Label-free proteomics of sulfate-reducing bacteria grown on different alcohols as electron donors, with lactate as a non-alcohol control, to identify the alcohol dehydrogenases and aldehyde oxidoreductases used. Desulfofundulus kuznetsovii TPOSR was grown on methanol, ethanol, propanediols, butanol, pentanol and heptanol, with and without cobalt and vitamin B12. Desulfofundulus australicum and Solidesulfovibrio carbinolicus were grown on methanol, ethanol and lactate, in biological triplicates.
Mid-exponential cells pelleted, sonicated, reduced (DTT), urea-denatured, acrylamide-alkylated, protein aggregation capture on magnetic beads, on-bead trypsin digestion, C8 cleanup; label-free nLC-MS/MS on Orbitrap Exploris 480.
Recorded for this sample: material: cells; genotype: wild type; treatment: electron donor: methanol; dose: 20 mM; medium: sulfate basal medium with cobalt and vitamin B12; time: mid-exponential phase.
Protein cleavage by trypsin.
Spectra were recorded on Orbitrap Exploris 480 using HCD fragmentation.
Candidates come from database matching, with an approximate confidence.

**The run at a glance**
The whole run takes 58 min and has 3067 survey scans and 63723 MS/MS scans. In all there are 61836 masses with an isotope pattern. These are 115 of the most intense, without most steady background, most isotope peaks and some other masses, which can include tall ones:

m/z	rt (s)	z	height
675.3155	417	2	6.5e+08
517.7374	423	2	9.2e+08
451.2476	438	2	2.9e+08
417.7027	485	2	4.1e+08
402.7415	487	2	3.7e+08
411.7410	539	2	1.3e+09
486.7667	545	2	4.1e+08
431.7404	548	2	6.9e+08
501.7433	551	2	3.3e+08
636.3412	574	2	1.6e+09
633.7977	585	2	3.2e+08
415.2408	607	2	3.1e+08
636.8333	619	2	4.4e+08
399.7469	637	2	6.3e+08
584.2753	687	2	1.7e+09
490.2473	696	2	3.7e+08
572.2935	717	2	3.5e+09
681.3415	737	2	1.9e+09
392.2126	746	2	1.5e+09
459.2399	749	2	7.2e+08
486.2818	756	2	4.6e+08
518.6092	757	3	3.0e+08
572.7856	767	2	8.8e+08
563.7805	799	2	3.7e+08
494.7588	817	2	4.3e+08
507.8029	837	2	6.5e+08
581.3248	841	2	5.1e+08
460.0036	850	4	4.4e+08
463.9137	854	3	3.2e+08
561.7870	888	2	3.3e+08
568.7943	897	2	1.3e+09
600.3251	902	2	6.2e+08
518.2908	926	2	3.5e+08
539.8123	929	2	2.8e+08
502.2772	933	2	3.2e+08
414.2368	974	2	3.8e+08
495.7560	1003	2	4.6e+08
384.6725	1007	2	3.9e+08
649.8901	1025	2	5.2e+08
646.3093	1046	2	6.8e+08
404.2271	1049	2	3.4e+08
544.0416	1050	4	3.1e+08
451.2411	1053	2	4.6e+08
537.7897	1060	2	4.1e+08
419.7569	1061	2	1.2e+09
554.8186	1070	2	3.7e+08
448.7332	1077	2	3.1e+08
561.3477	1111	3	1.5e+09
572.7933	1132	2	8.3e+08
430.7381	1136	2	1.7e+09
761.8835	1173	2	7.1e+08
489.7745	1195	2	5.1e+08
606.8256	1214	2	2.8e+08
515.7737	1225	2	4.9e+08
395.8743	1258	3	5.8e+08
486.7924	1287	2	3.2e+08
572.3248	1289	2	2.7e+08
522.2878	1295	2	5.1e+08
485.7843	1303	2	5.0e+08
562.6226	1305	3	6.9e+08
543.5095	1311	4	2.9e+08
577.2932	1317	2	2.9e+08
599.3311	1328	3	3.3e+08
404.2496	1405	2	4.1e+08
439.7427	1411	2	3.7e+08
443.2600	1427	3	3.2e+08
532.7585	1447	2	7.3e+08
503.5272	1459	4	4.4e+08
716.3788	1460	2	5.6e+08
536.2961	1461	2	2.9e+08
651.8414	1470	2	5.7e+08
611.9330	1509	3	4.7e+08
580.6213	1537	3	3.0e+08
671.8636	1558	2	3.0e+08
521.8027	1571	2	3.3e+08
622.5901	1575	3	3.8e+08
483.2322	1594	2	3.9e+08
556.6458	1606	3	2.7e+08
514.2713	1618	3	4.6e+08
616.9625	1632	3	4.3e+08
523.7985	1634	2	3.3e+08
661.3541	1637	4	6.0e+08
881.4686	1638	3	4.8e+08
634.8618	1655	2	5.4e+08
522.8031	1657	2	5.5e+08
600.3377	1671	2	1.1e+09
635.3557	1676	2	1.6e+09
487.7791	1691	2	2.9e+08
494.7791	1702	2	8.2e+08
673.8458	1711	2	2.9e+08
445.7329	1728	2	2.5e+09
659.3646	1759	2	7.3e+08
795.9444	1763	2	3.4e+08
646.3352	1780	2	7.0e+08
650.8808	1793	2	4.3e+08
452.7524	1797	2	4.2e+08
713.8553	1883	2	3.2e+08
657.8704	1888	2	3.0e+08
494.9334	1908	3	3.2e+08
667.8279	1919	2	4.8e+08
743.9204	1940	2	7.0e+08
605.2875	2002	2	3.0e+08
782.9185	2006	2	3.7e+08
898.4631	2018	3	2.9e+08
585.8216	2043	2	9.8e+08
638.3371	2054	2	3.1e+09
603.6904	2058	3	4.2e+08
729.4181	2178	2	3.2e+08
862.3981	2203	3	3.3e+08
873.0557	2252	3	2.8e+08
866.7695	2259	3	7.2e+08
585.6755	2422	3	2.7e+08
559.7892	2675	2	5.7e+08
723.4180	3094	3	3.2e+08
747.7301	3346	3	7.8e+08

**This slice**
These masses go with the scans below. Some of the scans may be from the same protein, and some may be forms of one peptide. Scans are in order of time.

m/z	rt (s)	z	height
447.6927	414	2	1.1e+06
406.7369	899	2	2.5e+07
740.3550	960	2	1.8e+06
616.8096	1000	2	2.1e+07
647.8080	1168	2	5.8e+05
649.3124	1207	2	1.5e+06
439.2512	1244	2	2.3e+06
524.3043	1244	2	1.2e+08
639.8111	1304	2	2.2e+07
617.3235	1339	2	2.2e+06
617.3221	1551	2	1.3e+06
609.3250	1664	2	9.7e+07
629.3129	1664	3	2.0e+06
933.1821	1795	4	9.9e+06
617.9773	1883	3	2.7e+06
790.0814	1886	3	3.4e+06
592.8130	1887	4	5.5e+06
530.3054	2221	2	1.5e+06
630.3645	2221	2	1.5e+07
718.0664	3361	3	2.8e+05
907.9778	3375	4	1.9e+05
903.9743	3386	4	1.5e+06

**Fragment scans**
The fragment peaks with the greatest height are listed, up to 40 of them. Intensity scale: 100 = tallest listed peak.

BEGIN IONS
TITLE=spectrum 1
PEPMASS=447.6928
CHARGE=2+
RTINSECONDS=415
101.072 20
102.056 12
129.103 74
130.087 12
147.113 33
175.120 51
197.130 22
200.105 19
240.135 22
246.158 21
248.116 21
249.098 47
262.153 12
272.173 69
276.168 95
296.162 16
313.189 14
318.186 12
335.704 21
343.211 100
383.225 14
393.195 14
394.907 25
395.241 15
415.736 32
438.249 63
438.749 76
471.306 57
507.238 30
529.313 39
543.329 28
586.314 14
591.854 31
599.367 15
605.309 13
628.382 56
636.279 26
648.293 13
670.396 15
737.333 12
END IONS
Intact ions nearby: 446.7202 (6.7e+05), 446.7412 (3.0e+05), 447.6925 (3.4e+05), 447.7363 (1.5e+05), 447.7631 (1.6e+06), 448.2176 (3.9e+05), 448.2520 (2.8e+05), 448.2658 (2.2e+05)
Ion assignments: 175.120 is y1; 262.153 is y2; 393.195 is y3; 507.238 is y4; 636.279 is y5; 102.056 is immonium E
Best candidate: GGGSENMSR
Assignment confidence: 90%
Other possibilities: none found
Source protein: Fumarate hydratase (C3Y92_04755, A0A4P6HYZ6, Solidesulfovibrio carbinolicus)

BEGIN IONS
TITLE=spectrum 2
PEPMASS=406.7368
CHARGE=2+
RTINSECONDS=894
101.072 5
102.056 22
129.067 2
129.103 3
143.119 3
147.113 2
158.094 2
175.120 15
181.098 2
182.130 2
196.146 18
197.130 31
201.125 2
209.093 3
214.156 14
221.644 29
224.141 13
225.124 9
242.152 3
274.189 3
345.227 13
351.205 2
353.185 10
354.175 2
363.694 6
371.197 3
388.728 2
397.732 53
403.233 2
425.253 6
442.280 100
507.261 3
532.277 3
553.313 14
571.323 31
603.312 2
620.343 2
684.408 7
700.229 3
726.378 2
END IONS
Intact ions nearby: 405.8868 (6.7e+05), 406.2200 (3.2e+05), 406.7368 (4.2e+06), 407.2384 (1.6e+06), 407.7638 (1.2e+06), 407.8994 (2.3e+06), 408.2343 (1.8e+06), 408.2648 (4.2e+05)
Ion assignments: 175.120 is y1; 345.227 is y3; 442.280 is y4; 221.644 is y4²⁺; 571.323 is y5; 684.408 is y6; 242.152 is b2; 371.197 is b3; 158.094 is y1-NH3; 425.253 is y4-NH3; 553.313 is y5-H2O; 224.141 is b2-H2O; 225.124 is b2-NH3; 353.185 is b3-H2O; 507.261 is b5-H2O; 620.343 is b6-H2O; 101.072 is a1; 214.156 is a2; 397.732 is precursor-H2O²⁺; 102.056 is immonium E
Best candidate: QLEPGIR
Assignment confidence: 99%
Other possibilities: none found
Source protein: Thioredoxin (C3Y92_06075, A0A4P6HI54, Solidesulfovibrio carbinolicus)

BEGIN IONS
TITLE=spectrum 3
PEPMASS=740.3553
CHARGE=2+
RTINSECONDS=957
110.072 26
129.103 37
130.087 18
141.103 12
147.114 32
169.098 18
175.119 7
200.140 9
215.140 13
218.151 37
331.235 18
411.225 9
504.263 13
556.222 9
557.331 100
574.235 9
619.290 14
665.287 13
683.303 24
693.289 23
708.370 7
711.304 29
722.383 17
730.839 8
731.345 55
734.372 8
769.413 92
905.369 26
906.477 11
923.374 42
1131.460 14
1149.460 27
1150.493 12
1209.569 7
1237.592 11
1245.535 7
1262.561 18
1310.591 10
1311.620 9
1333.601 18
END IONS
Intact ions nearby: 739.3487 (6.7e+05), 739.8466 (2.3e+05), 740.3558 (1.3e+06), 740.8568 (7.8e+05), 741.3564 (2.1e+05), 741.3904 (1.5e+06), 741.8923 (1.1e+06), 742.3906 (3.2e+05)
Ion assignments: 147.114 is y1; 218.151 is y2; 331.235 is y3; 557.331 is y5; 769.413 is y7; 906.477 is y8; 504.263 is y9²⁺; 1237.592 is y11; 619.290 is y11²⁺; 574.235 is b5; 711.304 is b6; 923.374 is b8; 1149.460 is b10; 1262.561 is b11; 1333.601 is b12; 129.103 is y1-H2O; 130.087 is y1-NH3; 200.140 is y2-H2O; 556.222 is b5-H2O; 693.289 is b6-H2O; 905.369 is b8-H2O; 1131.460 is b10-H2O; 215.140 is a2; 683.303 is a6; 731.345 is precursor-H2O²⁺; 411.225 is PEIA internal; 110.072 is immonium H
Best candidate: ELDDTHPDPEIAK
Assignment confidence: 99%
Other possibilities: none found
Source protein: Fumarate hydratase (C3Y92_04755, A0A4P6HYZ6, Solidesulfovibrio carbinolicus)

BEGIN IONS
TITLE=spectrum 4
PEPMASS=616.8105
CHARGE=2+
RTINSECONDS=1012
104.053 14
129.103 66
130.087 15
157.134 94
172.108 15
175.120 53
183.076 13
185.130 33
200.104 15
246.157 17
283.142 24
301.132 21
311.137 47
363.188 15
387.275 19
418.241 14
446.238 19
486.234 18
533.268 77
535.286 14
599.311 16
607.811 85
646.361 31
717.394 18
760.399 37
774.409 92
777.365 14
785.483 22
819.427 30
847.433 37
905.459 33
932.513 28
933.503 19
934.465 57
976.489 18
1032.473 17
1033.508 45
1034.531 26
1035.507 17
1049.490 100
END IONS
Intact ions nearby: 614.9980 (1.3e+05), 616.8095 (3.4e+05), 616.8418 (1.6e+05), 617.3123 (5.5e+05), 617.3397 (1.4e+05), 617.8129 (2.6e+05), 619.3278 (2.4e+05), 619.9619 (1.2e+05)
Ion assignments: 175.120 is y1; 387.275 is y3; 717.394 is y6; 774.409 is y7; 905.459 is y8; 976.489 is y9; 1033.508 is y10; 200.104 is b2; 183.076 is b2-NH3; 311.137 is b4-NH3; 172.108 is a2; 607.811 is precursor-H2O²⁺; 104.053 is immonium M
Best candidate: QAGAMGSQDIVR
Assignment confidence: 99%
Other possibilities: none found
Source protein: Thioredoxin (C3Y92_06075, A0A4P6HI54, Solidesulfovibrio carbinolicus)

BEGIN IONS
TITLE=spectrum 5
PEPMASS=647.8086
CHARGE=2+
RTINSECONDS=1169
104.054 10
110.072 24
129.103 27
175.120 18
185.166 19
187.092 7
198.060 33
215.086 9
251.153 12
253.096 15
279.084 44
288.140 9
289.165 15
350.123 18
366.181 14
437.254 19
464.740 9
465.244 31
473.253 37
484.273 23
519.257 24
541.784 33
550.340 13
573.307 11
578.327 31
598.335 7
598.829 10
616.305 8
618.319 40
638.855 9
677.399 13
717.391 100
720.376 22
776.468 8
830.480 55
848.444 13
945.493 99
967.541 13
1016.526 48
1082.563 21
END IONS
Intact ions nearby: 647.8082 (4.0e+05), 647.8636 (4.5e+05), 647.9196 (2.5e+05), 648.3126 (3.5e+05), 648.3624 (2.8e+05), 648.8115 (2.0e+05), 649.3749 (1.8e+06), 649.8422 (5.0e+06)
Ion assignments: 175.120 is y1; 573.307 is y5; 720.376 is y6; 848.444 is y7; 945.493 is y8; 473.253 is y8²⁺; 1016.526 is y9; 279.084 is b2; 350.123 is b3; 464.740 is y8-NH3²⁺; 215.086 is b2-CH4SO; 104.054 is immonium M
Best candidate: MM(+15.99)APQFQQAAR
Assignment confidence: 60%
Other possibilities: M(+15.99)MAPQFQQAAR - 40%
The fragments leave the site open.
Source protein: Thioredoxin (C3Y92_06075, A0A4P6HI54, Solidesulfovibrio carbinolicus)
Likely co-fragmented peptide: VLDHLVVTENR [z=2] - 289.165 is y2; 465.244 is b4; 519.257 is y4; 618.319 is y5; 677.399 is b6; 717.391 is y6; 776.468 is b7; 830.480 is y7; 967.541 is y8; 1082.563 is y9

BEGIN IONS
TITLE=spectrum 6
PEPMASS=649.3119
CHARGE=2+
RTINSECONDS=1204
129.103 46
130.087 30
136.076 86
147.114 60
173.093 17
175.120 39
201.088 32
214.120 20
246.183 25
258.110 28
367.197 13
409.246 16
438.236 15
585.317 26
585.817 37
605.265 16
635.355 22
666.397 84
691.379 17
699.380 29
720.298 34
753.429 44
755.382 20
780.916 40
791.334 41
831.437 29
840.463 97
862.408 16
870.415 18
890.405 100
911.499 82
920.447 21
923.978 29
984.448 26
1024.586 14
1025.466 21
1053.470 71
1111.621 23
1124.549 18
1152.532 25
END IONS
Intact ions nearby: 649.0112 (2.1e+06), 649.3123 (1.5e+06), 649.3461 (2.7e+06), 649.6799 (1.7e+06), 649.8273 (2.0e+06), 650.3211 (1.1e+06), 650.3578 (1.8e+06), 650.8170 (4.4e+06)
Ion assignments: 147.114 is y1; 367.197 is y3; 438.236 is y4; 755.382 is y7; 870.415 is y8; 984.448 is y9; 201.088 is b2; 129.103 is y1-H2O; 130.087 is y1-NH3; 691.379 is y7-CH4SO; 920.447 is y9-CH4SO; 173.093 is a2; 136.076 is immonium Y
Best candidate: EAINDGM(+15.99)IAGYK
Assignment confidence: 99%
Other possibilities: none found
Source protein: Fumarate hydratase (C3Y92_04755, A0A4P6HYZ6, Solidesulfovibrio carbinolicus)

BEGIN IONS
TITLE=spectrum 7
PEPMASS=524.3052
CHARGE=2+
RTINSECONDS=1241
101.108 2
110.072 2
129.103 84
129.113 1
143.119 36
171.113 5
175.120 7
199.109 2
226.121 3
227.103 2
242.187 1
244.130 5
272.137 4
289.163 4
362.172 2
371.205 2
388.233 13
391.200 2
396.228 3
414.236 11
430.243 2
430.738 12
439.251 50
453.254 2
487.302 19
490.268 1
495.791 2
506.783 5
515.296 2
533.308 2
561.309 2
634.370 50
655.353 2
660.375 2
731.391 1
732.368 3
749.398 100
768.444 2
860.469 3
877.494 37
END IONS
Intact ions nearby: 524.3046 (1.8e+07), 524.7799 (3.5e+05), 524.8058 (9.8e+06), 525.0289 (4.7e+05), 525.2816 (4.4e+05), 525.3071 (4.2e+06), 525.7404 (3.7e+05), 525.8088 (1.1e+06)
Ion assignments: 175.120 is y1; 289.163 is y2; 388.233 is y3; 487.302 is y4; 634.370 is y5; 749.398 is y6; 877.494 is y7; 439.251 is y7²⁺; 495.791 is y8²⁺; 171.113 is b2; 414.236 is b4; 561.309 is b5; 660.375 is b6; 272.137 is y2-NH3; 371.205 is y3-NH3; 731.391 is y6-H2O; 732.368 is y6-NH3; 860.469 is y7-NH3; 430.243 is y7-H2O²⁺; 430.738 is y7-NH3²⁺; 396.228 is b4-H2O; 199.109 is b4-NH3²⁺; 143.119 is a2; 533.308 is a5; 515.296 is precursor-H2O²⁺; 242.187 is IK internal; 244.130 is KD internal; 362.172 is DFV internal; 391.200 is KDF internal; 490.268 is KDFV internal; 101.108 is immonium K; 129.113 is immonium R
Best candidate: GIKDFVVNR
Assignment confidence: 99%
Other possibilities: none found
Source protein: Fumarate hydratase (C3Y92_04755, A0A4P6HYZ6, Solidesulfovibrio carbinolicus)

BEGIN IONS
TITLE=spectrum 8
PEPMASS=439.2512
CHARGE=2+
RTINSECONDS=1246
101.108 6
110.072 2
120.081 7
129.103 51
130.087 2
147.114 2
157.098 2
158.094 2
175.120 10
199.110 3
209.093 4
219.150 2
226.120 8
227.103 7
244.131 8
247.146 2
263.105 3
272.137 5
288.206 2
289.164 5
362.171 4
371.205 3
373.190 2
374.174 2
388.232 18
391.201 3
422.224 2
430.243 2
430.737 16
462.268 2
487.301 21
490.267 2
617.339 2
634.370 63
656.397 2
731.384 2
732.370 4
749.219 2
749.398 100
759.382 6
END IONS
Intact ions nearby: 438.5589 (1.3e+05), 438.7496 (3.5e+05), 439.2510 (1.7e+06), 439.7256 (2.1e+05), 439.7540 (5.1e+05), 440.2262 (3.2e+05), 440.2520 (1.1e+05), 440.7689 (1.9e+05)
Against scan 7, the neutral mass is about 170.11 Da lighter. The two peak together, so the shorter may have broken off the longer in the ion source. Shared peaks include scan 7's y1, y2, y3, y4, y5 and y6. Moved by the same mass: scan 7's b4 to 244.131 (b2 here), b5 to 391.201 (b3 here), b6 to 490.267 (b4 here).
Ion assignments: 175.120 is y1; 289.164 is y2; 388.232 is y3; 487.301 is y4; 634.370 is y5; 749.398 is y6; 244.131 is b2; 391.201 is b3; 490.267 is b4; 158.094 is y1-NH3; 272.137 is y2-NH3; 371.205 is y3-NH3; 617.339 is y5-NH3; 731.384 is y6-H2O; 732.370 is y6-NH3; 226.120 is b2-H2O; 227.103 is b2-NH3; 373.190 is b3-H2O; 374.174 is b3-NH3; 101.108 is a1; 430.243 is precursor-H2O²⁺; 430.737 is precursor-NH3²⁺; 219.150 is FV-CO internal; 247.146 is FV internal; 263.105 is DF internal; 362.171 is DFV internal; 120.081 is immonium F
Best candidate: KDFVVNR
Assignment confidence: 99%
Other possibilities: none found
Source protein: Fumarate hydratase (C3Y92_04755, A0A4P6HYZ6, Solidesulfovibrio carbinolicus)

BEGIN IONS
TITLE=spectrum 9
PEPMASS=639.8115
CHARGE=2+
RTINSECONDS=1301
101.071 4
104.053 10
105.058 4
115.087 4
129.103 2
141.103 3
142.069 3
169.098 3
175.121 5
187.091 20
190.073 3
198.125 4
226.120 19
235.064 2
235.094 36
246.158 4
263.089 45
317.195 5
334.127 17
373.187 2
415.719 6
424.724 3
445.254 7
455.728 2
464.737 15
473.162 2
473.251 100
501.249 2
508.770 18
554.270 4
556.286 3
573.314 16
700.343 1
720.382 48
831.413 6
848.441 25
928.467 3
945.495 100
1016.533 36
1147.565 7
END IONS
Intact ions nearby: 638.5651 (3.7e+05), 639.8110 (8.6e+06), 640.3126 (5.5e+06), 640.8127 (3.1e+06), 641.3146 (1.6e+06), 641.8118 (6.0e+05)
Ion assignments: 175.121 is y1; 246.158 is y2; 317.195 is y3; 445.254 is y4; 573.314 is y5; 720.382 is y6; 848.441 is y7; 424.724 is y7²⁺; 945.495 is y8; 473.251 is y8²⁺; 1016.533 is y9; 508.770 is y9²⁺; 1147.565 is y10; 263.089 is b2; 334.127 is b3; 556.286 is y5-NH3; 831.413 is y7-NH3; 928.467 is y8-NH3; 464.737 is y8-NH3²⁺; 235.094 is a2; 141.103 is AP-CO internal; 169.098 is AP internal; 198.125 is PQ-CO internal; 226.120 is PQ internal; 373.187 is PQF internal; 501.249 is PQFQ internal; 700.343 is PQFQQA internal; 101.071 is immonium Q; 104.053 is immonium M
Best candidate: MMAPQFQQAAR
Assignment confidence: 99%
Other possibilities: none found
Source protein: Thioredoxin (C3Y92_06075, A0A4P6HI54, Solidesulfovibrio carbinolicus)

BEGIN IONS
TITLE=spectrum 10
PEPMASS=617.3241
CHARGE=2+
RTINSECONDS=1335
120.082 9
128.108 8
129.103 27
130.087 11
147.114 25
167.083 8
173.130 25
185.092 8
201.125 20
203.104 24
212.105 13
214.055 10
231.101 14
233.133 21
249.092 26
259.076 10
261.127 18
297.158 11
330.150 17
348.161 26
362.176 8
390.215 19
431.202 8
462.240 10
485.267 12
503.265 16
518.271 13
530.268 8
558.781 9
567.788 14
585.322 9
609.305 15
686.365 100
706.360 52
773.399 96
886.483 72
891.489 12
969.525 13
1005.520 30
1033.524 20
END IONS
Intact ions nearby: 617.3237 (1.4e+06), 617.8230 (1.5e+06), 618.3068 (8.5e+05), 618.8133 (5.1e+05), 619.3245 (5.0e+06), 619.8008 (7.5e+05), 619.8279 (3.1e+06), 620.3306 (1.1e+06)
Ion assignments: 147.114 is y1; 390.215 is y3; 518.271 is y4; 686.365 is y6; 773.399 is y7; 886.483 is y8; 1033.524 is y9; 567.788 is y10²⁺; 201.125 is b2; 348.161 is b3; 129.103 is y1-H2O; 130.087 is y1-NH3; 969.525 is y9-CH4SO; 558.781 is y10-H2O²⁺; 330.150 is b3-H2O; 530.268 is b5-H2O; 173.130 is a2; 585.322 is precursor-CH4SO²⁺; 167.083 is SP-H2O internal; 185.092 is SP internal; 233.133 is M(+15.99)L-CO internal; 249.092 is TM(+15.99) internal; 261.127 is M(+15.99)L internal; 297.158 is PAQ internal; 362.176 is TM(+15.99)L internal
Best candidate: VTM(+15.99)LSPAQGWK
Assignment confidence: 99%
Other possibilities: none found
Source protein: Fumarate hydratase (C3Y92_04755, A0A4P6HYZ6, Solidesulfovibrio carbinolicus)
Likely co-fragmented peptide: TENGKPFWEK [z=2] - 231.101 is b2; 462.240 is y3; 609.305 is y4; 706.360 is y5; 1005.520 is y8

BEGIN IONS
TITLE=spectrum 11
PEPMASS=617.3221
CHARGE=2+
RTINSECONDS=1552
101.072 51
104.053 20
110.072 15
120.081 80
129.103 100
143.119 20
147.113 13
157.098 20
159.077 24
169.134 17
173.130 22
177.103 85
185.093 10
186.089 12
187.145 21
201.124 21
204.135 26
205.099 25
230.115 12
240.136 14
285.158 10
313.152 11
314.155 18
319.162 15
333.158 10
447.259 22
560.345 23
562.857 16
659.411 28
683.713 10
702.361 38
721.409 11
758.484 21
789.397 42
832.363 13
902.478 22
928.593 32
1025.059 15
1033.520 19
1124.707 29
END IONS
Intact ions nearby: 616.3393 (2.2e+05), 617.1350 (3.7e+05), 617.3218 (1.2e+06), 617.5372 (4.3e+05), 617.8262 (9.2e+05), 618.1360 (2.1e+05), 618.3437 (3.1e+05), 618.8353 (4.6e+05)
Same precursor as scan 10, but 4 min later. A modification may sit on another residue here, which would move the fragments between the two sites. Shared peaks include that scan's b2, y1 and y9.
Ion assignments: 147.113 is y1; 702.361 is y6; 789.397 is y7; 902.478 is y8; 1033.520 is y9; 201.124 is b2; 129.103 is y1-H2O; 314.155 is b3-H2O; 173.130 is a2; 101.072 is immonium Q; 104.053 is immonium M
Best candidate: VTMLSPAQGW(+15.99)K
Assignment confidence: 60%
Other possibilities: VTMLSP(+15.99)AQGWK - 10%
The fragments leave the site open.
Source protein: Fumarate hydratase (C3Y92_04755, A0A4P6HYZ6, Solidesulfovibrio carbinolicus), if the peptide is right

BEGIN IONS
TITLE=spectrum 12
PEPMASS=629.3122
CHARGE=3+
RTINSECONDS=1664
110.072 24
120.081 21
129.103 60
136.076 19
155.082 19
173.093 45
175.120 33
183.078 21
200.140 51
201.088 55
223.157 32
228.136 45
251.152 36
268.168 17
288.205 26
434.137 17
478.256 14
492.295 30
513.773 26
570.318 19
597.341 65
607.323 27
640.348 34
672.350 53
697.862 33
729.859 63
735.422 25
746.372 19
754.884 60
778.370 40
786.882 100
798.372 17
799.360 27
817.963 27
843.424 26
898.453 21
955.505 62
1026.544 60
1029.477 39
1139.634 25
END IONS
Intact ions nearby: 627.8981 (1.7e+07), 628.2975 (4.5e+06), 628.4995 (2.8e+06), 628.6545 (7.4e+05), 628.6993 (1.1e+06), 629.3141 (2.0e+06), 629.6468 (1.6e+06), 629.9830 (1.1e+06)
Relative to scan 6, the neutral mass is about 588.31 Da heavier. Shared peaks include scan 6's b2. Shifted by that mass: scan 6's y1 to 735.422 (y6 here), y3 to 955.505 (y8 here), y4 to 1026.544 (y9 here).
Ion assignments: 175.120 is y1; 288.205 is y2; 492.295 is y4; 607.323 is y5; 735.422 is y6; 955.505 is y8; 478.256 is y8²⁺; 1026.544 is y9; 513.773 is y9²⁺; 1139.634 is y10; 570.318 is y10²⁺; 672.350 is y12²⁺; 729.859 is y13²⁺; 786.882 is y14²⁺; 843.424 is y15²⁺; 201.088 is b2; 640.348 is y12-CH4SO²⁺; 697.862 is y13-CH4SO²⁺; 754.884 is y14-CH4SO²⁺; 778.370 is y14-NH3²⁺; 183.078 is b2-H2O; 173.093 is a2; 200.140 is IN-CO internal; 228.136 is IN internal; 434.137 is NDGM(+15.99) internal; 120.081 is immonium F; 136.076 is immonium Y
Best candidate: EAINDGM(+15.99)IAGYKDGFLR
Assignment confidence: 99%
Other possibilities: none found
Source protein: Fumarate hydratase (C3Y92_04755, A0A4P6HYZ6, Solidesulfovibrio carbinolicus)

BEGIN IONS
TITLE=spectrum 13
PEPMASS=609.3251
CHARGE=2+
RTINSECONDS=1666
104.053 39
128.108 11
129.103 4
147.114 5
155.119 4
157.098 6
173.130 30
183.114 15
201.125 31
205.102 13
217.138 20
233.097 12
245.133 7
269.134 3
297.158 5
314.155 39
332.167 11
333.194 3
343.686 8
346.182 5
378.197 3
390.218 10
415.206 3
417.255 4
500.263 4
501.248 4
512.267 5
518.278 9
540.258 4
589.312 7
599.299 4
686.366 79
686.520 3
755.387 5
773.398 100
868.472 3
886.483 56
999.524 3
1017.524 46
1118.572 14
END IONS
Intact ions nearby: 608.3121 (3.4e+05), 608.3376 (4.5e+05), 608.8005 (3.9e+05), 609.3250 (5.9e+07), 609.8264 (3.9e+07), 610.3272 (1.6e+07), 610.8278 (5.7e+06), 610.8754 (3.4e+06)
Against scan 10, the neutral mass is about 16.00 Da lighter. Shared peaks include scan 10's b2, y1, y3, y4, y6, y7 and y8. Shifted by that mass: that scan's b3 to 332.167, y9 to 1017.524.
Ion assignments: 147.114 is y1; 333.194 is y2; 390.218 is y3; 518.278 is y4; 589.312 is y5; 686.366 is y6; 343.686 is y6²⁺; 773.398 is y7; 886.483 is y8; 1017.524 is y9; 1118.572 is y10; 201.125 is b2; 332.167 is b3; 129.103 is y1-H2O; 501.248 is y4-NH3; 755.387 is y7-H2O; 378.197 is y7-H2O²⁺; 868.472 is y8-H2O; 500.263 is y9-H2O²⁺; 183.114 is b2-H2O; 314.155 is b3-H2O; 173.130 is a2; 205.102 is TM-CO internal; 217.138 is ML-CO internal; 233.097 is TM internal; 245.133 is ML internal; 297.158 is PAQ internal; 346.182 is TML internal; 540.258 is PAQGW internal; 104.053 is immonium M
Best candidate: VTMLSPAQGWK
Assignment confidence: 99%
Other possibilities: none found
Source protein: Fumarate hydratase (C3Y92_04755, A0A4P6HYZ6, Solidesulfovibrio carbinolicus)

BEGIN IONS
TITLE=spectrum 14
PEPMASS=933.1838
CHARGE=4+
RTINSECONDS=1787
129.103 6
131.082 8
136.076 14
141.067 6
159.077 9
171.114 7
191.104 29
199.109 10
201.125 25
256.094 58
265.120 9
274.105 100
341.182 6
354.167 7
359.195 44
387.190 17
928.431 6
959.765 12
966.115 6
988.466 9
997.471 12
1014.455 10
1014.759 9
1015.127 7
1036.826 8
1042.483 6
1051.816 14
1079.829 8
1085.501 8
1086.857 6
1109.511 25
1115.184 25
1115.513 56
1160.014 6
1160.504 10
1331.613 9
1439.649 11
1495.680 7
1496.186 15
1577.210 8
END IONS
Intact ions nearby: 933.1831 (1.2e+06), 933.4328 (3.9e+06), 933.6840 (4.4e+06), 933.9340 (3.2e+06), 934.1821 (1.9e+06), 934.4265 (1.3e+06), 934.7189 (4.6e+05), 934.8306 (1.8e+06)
Ion assignments: nothing assigned
Best candidate: no reliable match

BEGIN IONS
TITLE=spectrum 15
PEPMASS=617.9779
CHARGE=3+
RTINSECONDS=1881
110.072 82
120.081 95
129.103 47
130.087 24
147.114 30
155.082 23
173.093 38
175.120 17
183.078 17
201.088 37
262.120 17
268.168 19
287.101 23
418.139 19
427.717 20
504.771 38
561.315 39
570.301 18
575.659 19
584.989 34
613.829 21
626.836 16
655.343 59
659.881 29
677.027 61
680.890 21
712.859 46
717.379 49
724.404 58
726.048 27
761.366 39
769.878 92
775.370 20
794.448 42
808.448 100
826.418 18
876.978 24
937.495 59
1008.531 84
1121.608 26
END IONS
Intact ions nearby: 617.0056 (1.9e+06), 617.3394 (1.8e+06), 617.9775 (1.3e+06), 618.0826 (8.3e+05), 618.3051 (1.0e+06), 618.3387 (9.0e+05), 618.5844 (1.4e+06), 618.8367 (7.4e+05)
Relative to scan 12, this peptide measures about 34.00 Da lighter. Shared peaks include scan 12's b2 and y1. Shifted by that mass, divided by the ion's charge: that scan's y12²⁺ to 655.343, y13²⁺ to 712.859, y14²⁺ to 769.878, y15²⁺ to 826.418.
Ion assignments: 175.120 is y1; 937.495 is y8; 1008.531 is y9; 504.771 is y9²⁺; 1121.608 is y10; 561.315 is y10²⁺; 626.836 is y11²⁺; 655.343 is y12²⁺; 712.859 is y13²⁺; 769.878 is y14²⁺; 826.418 is y15²⁺; 201.088 is b2; 761.366 is y14-NH3²⁺; 183.078 is b2-H2O; 173.093 is a2; 287.101 is NDG internal; 418.139 is NDGM internal; 120.081 is immonium F
Best candidate: EAINDGMIAGYKD(-18.01)GFLR
Assignment confidence: 80%
Other possibilities: none found
Source protein: Fumarate hydratase (C3Y92_04755, A0A4P6HYZ6, Solidesulfovibrio carbinolicus), if the peptide is right

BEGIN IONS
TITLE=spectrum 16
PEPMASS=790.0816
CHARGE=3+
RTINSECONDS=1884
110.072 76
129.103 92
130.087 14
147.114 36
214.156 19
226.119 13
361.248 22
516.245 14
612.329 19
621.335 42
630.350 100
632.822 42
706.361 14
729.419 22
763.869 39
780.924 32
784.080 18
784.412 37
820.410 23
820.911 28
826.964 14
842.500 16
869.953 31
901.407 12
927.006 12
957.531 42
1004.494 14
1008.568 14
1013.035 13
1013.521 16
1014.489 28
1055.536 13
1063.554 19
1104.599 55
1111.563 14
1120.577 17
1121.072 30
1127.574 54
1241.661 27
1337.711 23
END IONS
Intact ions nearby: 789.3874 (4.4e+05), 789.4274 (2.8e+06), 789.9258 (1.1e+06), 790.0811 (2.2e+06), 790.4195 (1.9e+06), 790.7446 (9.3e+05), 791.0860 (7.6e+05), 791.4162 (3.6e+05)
Ion assignments: 147.114 is y1; 361.248 is y3; 630.350 is y6; 729.419 is y7; 842.500 is y8; 957.531 is y9; 1104.599 is y10; 1241.661 is y11; 621.335 is y11²⁺; 927.006 is y17²⁺; 1013.035 is y19²⁺; 1063.554 is y20²⁺; 1120.577 is y21²⁺; 516.245 is b5; 901.407 is b9; 1014.489 is b10; 1127.574 is b11; 632.822 is b12²⁺; 706.361 is b13²⁺; 763.869 is b14²⁺; 820.410 is b15²⁺; 869.953 is b16²⁺; 1004.494 is b19²⁺; 1111.563 is b21²⁺; 129.103 is y1-H2O; 130.087 is y1-NH3; 1337.711 is y12-NH3; 226.119 is b2-NH3; 784.080 is precursor-H2O³⁺; 784.412 is precursor-NH3³⁺; 110.072 is immonium H; 820.911 is b15²⁺ M+1; 1121.072 is y21²⁺ M+1
Best candidate: KNTGDNSPSIIHFDIVPGDTLK
Assignment confidence: 99%
Other possibilities: none found
Source protein: Fumarate hydratase (C3Y92_04755, A0A4P6HYZ6, Solidesulfovibrio carbinolicus)

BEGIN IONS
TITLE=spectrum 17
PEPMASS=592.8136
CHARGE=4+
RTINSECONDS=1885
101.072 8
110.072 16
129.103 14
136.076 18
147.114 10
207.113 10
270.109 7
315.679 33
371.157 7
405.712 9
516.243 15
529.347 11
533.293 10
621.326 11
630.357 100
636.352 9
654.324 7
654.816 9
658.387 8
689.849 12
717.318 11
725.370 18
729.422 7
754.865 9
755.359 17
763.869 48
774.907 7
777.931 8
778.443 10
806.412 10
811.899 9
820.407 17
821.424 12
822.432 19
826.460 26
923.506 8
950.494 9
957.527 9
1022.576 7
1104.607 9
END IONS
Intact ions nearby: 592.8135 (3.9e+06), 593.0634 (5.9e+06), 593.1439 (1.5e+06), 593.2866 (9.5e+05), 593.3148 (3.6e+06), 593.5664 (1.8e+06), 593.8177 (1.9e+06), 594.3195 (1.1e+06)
Same neutral mass as scan 16, in a different charge state and at about the same time. The peaks in common include that scan's b14²⁺, b15²⁺, y1, y6, y7, y9, y10 and y11²⁺.
Ion assignments: 147.114 is y1; 533.293 is y5; 630.357 is y6; 315.679 is y6²⁺; 729.422 is y7; 957.527 is y9; 1104.607 is y10; 621.326 is y11²⁺; 777.931 is y14²⁺; 826.460 is y15²⁺; 516.243 is b5; 717.318 is b7; 763.869 is b14²⁺; 820.407 is b15²⁺; 129.103 is y1-H2O; 754.865 is b14-H2O²⁺; 755.359 is b14-NH3²⁺; 811.899 is b15-NH3²⁺; 270.109 is PGD internal; 371.157 is PGDT internal; 110.072 is immonium H
Best candidate: KNTGDNSPSIIHFDIVPGDTLK
Assignment confidence: 99%
Other possibilities: none found
Source protein: Fumarate hydratase (C3Y92_04755, A0A4P6HYZ6, Solidesulfovibrio carbinolicus)

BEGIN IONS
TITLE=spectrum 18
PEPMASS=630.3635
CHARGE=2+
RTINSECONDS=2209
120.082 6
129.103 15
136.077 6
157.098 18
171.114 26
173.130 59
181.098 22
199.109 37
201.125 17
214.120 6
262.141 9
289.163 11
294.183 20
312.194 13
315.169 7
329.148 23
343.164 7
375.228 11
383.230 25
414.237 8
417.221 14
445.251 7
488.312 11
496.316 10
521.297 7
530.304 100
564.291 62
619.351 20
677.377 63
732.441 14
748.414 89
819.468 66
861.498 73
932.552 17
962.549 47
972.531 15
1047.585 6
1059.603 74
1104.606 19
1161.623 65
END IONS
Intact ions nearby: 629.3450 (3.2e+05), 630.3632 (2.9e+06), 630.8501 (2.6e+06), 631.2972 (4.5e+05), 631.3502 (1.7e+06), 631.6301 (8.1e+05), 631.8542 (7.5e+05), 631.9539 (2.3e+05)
Ion assignments: 289.163 is y3; 417.221 is y4; 564.291 is y5; 677.377 is y6; 748.414 is y7; 861.498 is y8; 962.549 is y9; 1059.603 is y10; 530.304 is y10²⁺; 201.125 is b2; 521.297 is y10-H2O²⁺; 173.130 is a2; 171.114 is PT-CO internal; 181.098 is PT-H2O internal; 199.109 is PT internal; 294.183 is IPT-H2O internal; 312.194 is IPT internal; 383.230 is PTLA internal; 496.316 is PTLAL internal; 120.082 is immonium F
Best candidate: SIPTLALFQGGR
Assignment confidence: 99%
Other possibilities: none found
Source protein: Thioredoxin (C3Y92_06075, A0A4P6HI54, Solidesulfovibrio carbinolicus)
Likely co-fragmented peptide: VGGDISIMLLDK [z=2] - 157.098 is b2; 214.120 is b3; 262.141 is y2; 329.148 is b4; 375.228 is y3; 488.312 is y4; 619.351 is y5; 732.441 is y6; 819.468 is y7; 932.552 is y8; 1047.585 is y9; 1104.606 is y10; 1161.623 is y11

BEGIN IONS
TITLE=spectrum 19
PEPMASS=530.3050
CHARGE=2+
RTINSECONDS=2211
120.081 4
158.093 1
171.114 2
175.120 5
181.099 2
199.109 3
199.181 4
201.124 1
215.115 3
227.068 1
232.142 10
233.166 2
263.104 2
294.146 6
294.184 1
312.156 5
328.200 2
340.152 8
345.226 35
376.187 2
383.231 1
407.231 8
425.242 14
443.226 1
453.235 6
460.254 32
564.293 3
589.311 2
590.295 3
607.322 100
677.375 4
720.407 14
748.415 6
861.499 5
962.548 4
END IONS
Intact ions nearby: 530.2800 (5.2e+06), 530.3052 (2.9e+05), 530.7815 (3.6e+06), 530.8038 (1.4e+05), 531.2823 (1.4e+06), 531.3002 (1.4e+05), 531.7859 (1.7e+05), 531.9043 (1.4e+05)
Against scan 18, this peptide measures about 200.12 Da lighter. The two peak together, so the shorter may have broken off the longer in the ion source. Recurring here: scan 18's y5, y6, y7, y8 and y9.
Ion assignments: 175.120 is y1; 232.142 is y2; 564.293 is y5; 677.375 is y6; 748.415 is y7; 861.499 is y8; 962.548 is y9; 199.109 is b2; 383.231 is b4; 158.093 is y1-NH3; 215.115 is y2-NH3; 181.099 is b2-H2O; 294.184 is b3-H2O; 171.114 is a2; 120.081 is immonium F
Best candidate: PTLALFQGGR
Assignment confidence: 99%
Other possibilities: none found
Source protein: Thioredoxin (C3Y92_06075, A0A4P6HI54, Solidesulfovibrio carbinolicus)

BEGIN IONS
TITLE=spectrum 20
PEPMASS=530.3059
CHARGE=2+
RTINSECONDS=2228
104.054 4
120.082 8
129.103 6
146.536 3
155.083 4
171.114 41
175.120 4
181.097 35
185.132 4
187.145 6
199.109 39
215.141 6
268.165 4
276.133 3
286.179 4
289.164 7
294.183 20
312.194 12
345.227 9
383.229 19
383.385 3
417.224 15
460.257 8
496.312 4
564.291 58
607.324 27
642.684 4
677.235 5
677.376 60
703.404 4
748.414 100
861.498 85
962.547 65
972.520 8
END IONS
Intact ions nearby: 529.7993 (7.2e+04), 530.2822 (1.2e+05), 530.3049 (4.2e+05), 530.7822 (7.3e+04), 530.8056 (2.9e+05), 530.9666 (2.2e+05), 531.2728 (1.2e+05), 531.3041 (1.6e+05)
Same precursor as scan 19 and at about the same time. The peaks in common include that scan's b2, b4, y1, y5, y6, y7, y8 and y9.
Ion assignments: 175.120 is y1; 289.164 is y3; 417.224 is y4; 564.291 is y5; 677.376 is y6; 748.414 is y7; 861.498 is y8; 962.547 is y9; 199.109 is b2; 312.194 is b3; 383.229 is b4; 496.312 is b5; 181.097 is b2-H2O; 294.183 is b3-H2O; 171.114 is a2; 187.145 is TL-CO internal; 215.141 is TL internal; 268.165 is TLA-H2O internal; 276.133 is FQ internal; 286.179 is TLA internal; 460.257 is ALFQ internal; 120.082 is immonium F
Best candidate: PTLALFQGGR
Assignment confidence: 99%
Other possibilities: none found
Source protein: Thioredoxin (C3Y92_06075, A0A4P6HI54, Solidesulfovibrio carbinolicus)

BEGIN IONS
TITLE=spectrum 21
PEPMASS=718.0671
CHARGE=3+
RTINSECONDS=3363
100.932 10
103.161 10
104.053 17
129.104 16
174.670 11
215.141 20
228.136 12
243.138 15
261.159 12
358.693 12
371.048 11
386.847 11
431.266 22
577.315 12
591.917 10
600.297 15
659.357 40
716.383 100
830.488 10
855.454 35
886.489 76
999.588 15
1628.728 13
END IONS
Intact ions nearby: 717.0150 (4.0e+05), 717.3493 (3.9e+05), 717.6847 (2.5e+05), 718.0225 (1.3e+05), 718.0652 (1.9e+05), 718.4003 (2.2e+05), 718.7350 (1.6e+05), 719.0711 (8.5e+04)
Ion assignments: 261.159 is y3; 431.266 is y5; 659.357 is y7; 716.383 is y8; 358.693 is y8²⁺; 886.489 is y10; 999.588 is y11; 243.138 is b2; 600.297 is b5; 855.454 is b8; 129.104 is y1-H2O; 215.141 is a2; 228.136 is IN internal; 104.053 is immonium M
Best candidate: LEDELLAAINALGIGPMGLGGK
Assignment confidence: 90%
Other possibilities: none found
Source protein: Fumarate hydratase (C3Y92_04755, A0A4P6HYZ6, Solidesulfovibrio carbinolicus)

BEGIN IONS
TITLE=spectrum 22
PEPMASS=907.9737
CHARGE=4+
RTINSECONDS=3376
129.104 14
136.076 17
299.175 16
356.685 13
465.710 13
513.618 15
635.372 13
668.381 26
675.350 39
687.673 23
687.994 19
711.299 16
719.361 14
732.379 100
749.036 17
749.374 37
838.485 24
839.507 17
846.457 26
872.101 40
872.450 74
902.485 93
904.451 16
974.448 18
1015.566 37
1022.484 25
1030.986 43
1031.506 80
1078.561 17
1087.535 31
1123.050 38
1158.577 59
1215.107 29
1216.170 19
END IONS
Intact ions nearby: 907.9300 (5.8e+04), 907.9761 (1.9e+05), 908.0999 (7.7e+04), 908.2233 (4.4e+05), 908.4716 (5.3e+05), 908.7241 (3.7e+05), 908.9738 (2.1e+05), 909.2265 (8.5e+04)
Ion assignments: 675.350 is y7; 732.379 is y8; 902.485 is y10; 1015.566 is y11; 711.299 is b6; 974.448 is b17²⁺; 1030.986 is b18²⁺; 687.673 is b18³⁺; 1087.535 is b19²⁺; 1123.050 is b20²⁺; 749.036 is b20³⁺; 1158.577 is b21²⁺; 1215.107 is b22²⁺; 872.101 is b24³⁺; 129.104 is y1-H2O; 838.485 is y10-CH4SO; 1022.484 is b18-NH3²⁺; 299.175 is AIN internal; 749.374 is b20³⁺ M+1
Best candidate: ELDDTHPDPEIAKLEDELLAAINALGIGPM(+15.99)GLGGK
Assignment confidence: 90%
Other possibilities: none found
Source protein: Fumarate hydratase (C3Y92_04755, A0A4P6HYZ6, Solidesulfovibrio carbinolicus)

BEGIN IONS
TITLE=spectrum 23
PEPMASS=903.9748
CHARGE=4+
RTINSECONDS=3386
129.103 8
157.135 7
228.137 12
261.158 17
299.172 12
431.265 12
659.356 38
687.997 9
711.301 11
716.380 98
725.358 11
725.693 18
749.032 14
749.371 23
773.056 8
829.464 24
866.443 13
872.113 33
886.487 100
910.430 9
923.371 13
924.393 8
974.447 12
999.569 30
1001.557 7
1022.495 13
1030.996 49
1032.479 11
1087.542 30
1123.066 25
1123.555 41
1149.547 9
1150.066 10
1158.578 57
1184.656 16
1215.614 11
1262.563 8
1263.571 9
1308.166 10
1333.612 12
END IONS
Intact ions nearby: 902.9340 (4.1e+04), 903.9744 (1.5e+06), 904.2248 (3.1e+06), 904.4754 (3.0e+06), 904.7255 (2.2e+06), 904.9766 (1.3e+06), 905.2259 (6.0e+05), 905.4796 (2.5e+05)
Relative to scan 22, this peptide measures about 16.00 Da lighter. Shared peaks include that scan's b6, b17²⁺, b18²⁺, b19²⁺, b20²⁺, b20³⁺, b21²⁺ and b24³⁺. Shifted by that mass: that scan's y7 to 659.356, y8 to 716.380, y10 to 886.487, y11 to 999.569.
Ion assignments: 261.158 is y3; 431.265 is y5; 659.356 is y7; 716.380 is y8; 829.464 is y9; 886.487 is y10; 999.569 is y11; 1184.656 is y13; 711.301 is b6; 923.371 is b8; 1262.563 is b11; 1333.612 is b12; 974.447 is b17²⁺; 1030.996 is b18²⁺; 1087.542 is b19²⁺; 725.358 is b19³⁺; 1123.066 is b20²⁺; 749.032 is b20³⁺; 1158.578 is b21²⁺; 872.113 is b24³⁺; 129.103 is y1-H2O; 1022.495 is b18-NH3²⁺; 1149.547 is b21-H2O²⁺; 1150.066 is b21-NH3²⁺; 228.137 is IN internal; 299.172 is AIN internal; 725.693 is b19³⁺ M+1; 749.371 is b20³⁺ M+1; 1263.571 is b11 M+1
Best candidate: ELDDTHPDPEIAKLEDELLAAINALGIGPMGLGGK
Assignment confidence: 99%
Other possibilities: none found
Source protein: Fumarate hydratase (C3Y92_04755, A0A4P6HYZ6, Solidesulfovibrio carbinolicus)

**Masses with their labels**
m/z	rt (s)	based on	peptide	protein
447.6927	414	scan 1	GGGSENMSR	Fumarate hydratase (A0A4P6HYZ6)
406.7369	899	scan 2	QLEPGIR	Thioredoxin (A0A4P6HI54)
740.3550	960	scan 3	ELDDTHPDPEIAK	Fumarate hydratase (A0A4P6HYZ6)
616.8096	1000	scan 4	QAGAMGSQDIVR	Thioredoxin (A0A4P6HI54)
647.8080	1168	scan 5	MM(+15.99)APQFQQAAR (site uncertain)	Thioredoxin (A0A4P6HI54)
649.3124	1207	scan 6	EAINDGM(+15.99)IAGYK	Fumarate hydratase (A0A4P6HYZ6)
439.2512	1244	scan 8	KDFVVNR	Fumarate hydratase (A0A4P6HYZ6)
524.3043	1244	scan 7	GIKDFVVNR	Fumarate hydratase (A0A4P6HYZ6)
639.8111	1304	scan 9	MMAPQFQQAAR	Thioredoxin (A0A4P6HI54)
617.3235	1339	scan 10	VTM(+15.99)LSPAQGWK	Fumarate hydratase (A0A4P6HYZ6)
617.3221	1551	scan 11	VTMLSPAQGW(+15.99)K (uncertain)	Fumarate hydratase (A0A4P6HYZ6), if the peptide is right
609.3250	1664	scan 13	VTMLSPAQGWK	Fumarate hydratase (A0A4P6HYZ6)
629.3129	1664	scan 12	EAINDGM(+15.99)IAGYKDGFLR	Fumarate hydratase (A0A4P6HYZ6)
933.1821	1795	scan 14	unlabelled	-
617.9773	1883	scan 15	EAINDGMIAGYKD(-18.01)GFLR (uncertain)	Fumarate hydratase (A0A4P6HYZ6), if the peptide is right
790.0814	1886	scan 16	KNTGDNSPSIIHFDIVPGDTLK	Fumarate hydratase (A0A4P6HYZ6)
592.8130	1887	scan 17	KNTGDNSPSIIHFDIVPGDTLK	Fumarate hydratase (A0A4P6HYZ6)
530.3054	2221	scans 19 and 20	PTLALFQGGR	Thioredoxin (A0A4P6HI54)
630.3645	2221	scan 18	SIPTLALFQGGR	Thioredoxin (A0A4P6HI54)
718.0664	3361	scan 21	LEDELLAAINALGIGPMGLGGK	Fumarate hydratase (A0A4P6HYZ6)
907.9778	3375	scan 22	ELDDTHPDPEIAKLEDELLAAINALGIGPM(+15.99)GLGGK	Fumarate hydratase (A0A4P6HYZ6)
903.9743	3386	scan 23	ELDDTHPDPEIAKLEDELLAAINALGIGPMGLGGK	Fumarate hydratase (A0A4P6HYZ6)

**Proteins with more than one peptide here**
- Scans 1, 3, 6, 7, 8, 10, 12, 13, 16, 17, 21, 22 and 23: 10 peptides of Fumarate hydratase (C3Y92_04755, A0A4P6HYZ6, Solidesulfovibrio carbinolicus). These scans cover residues 91-107, 117-138, 145-173 and 209-243 of its 279 residues. Scans 11 and 15 may belong here too.
- Scans 2, 4, 5, 9, 18, 19 and 20: 5 peptides of Thioredoxin (C3Y92_06075, A0A4P6HI54, Solidesulfovibrio carbinolicus). These scans cover residues 74-91, 111-122 and 127-138 of its 146 residues.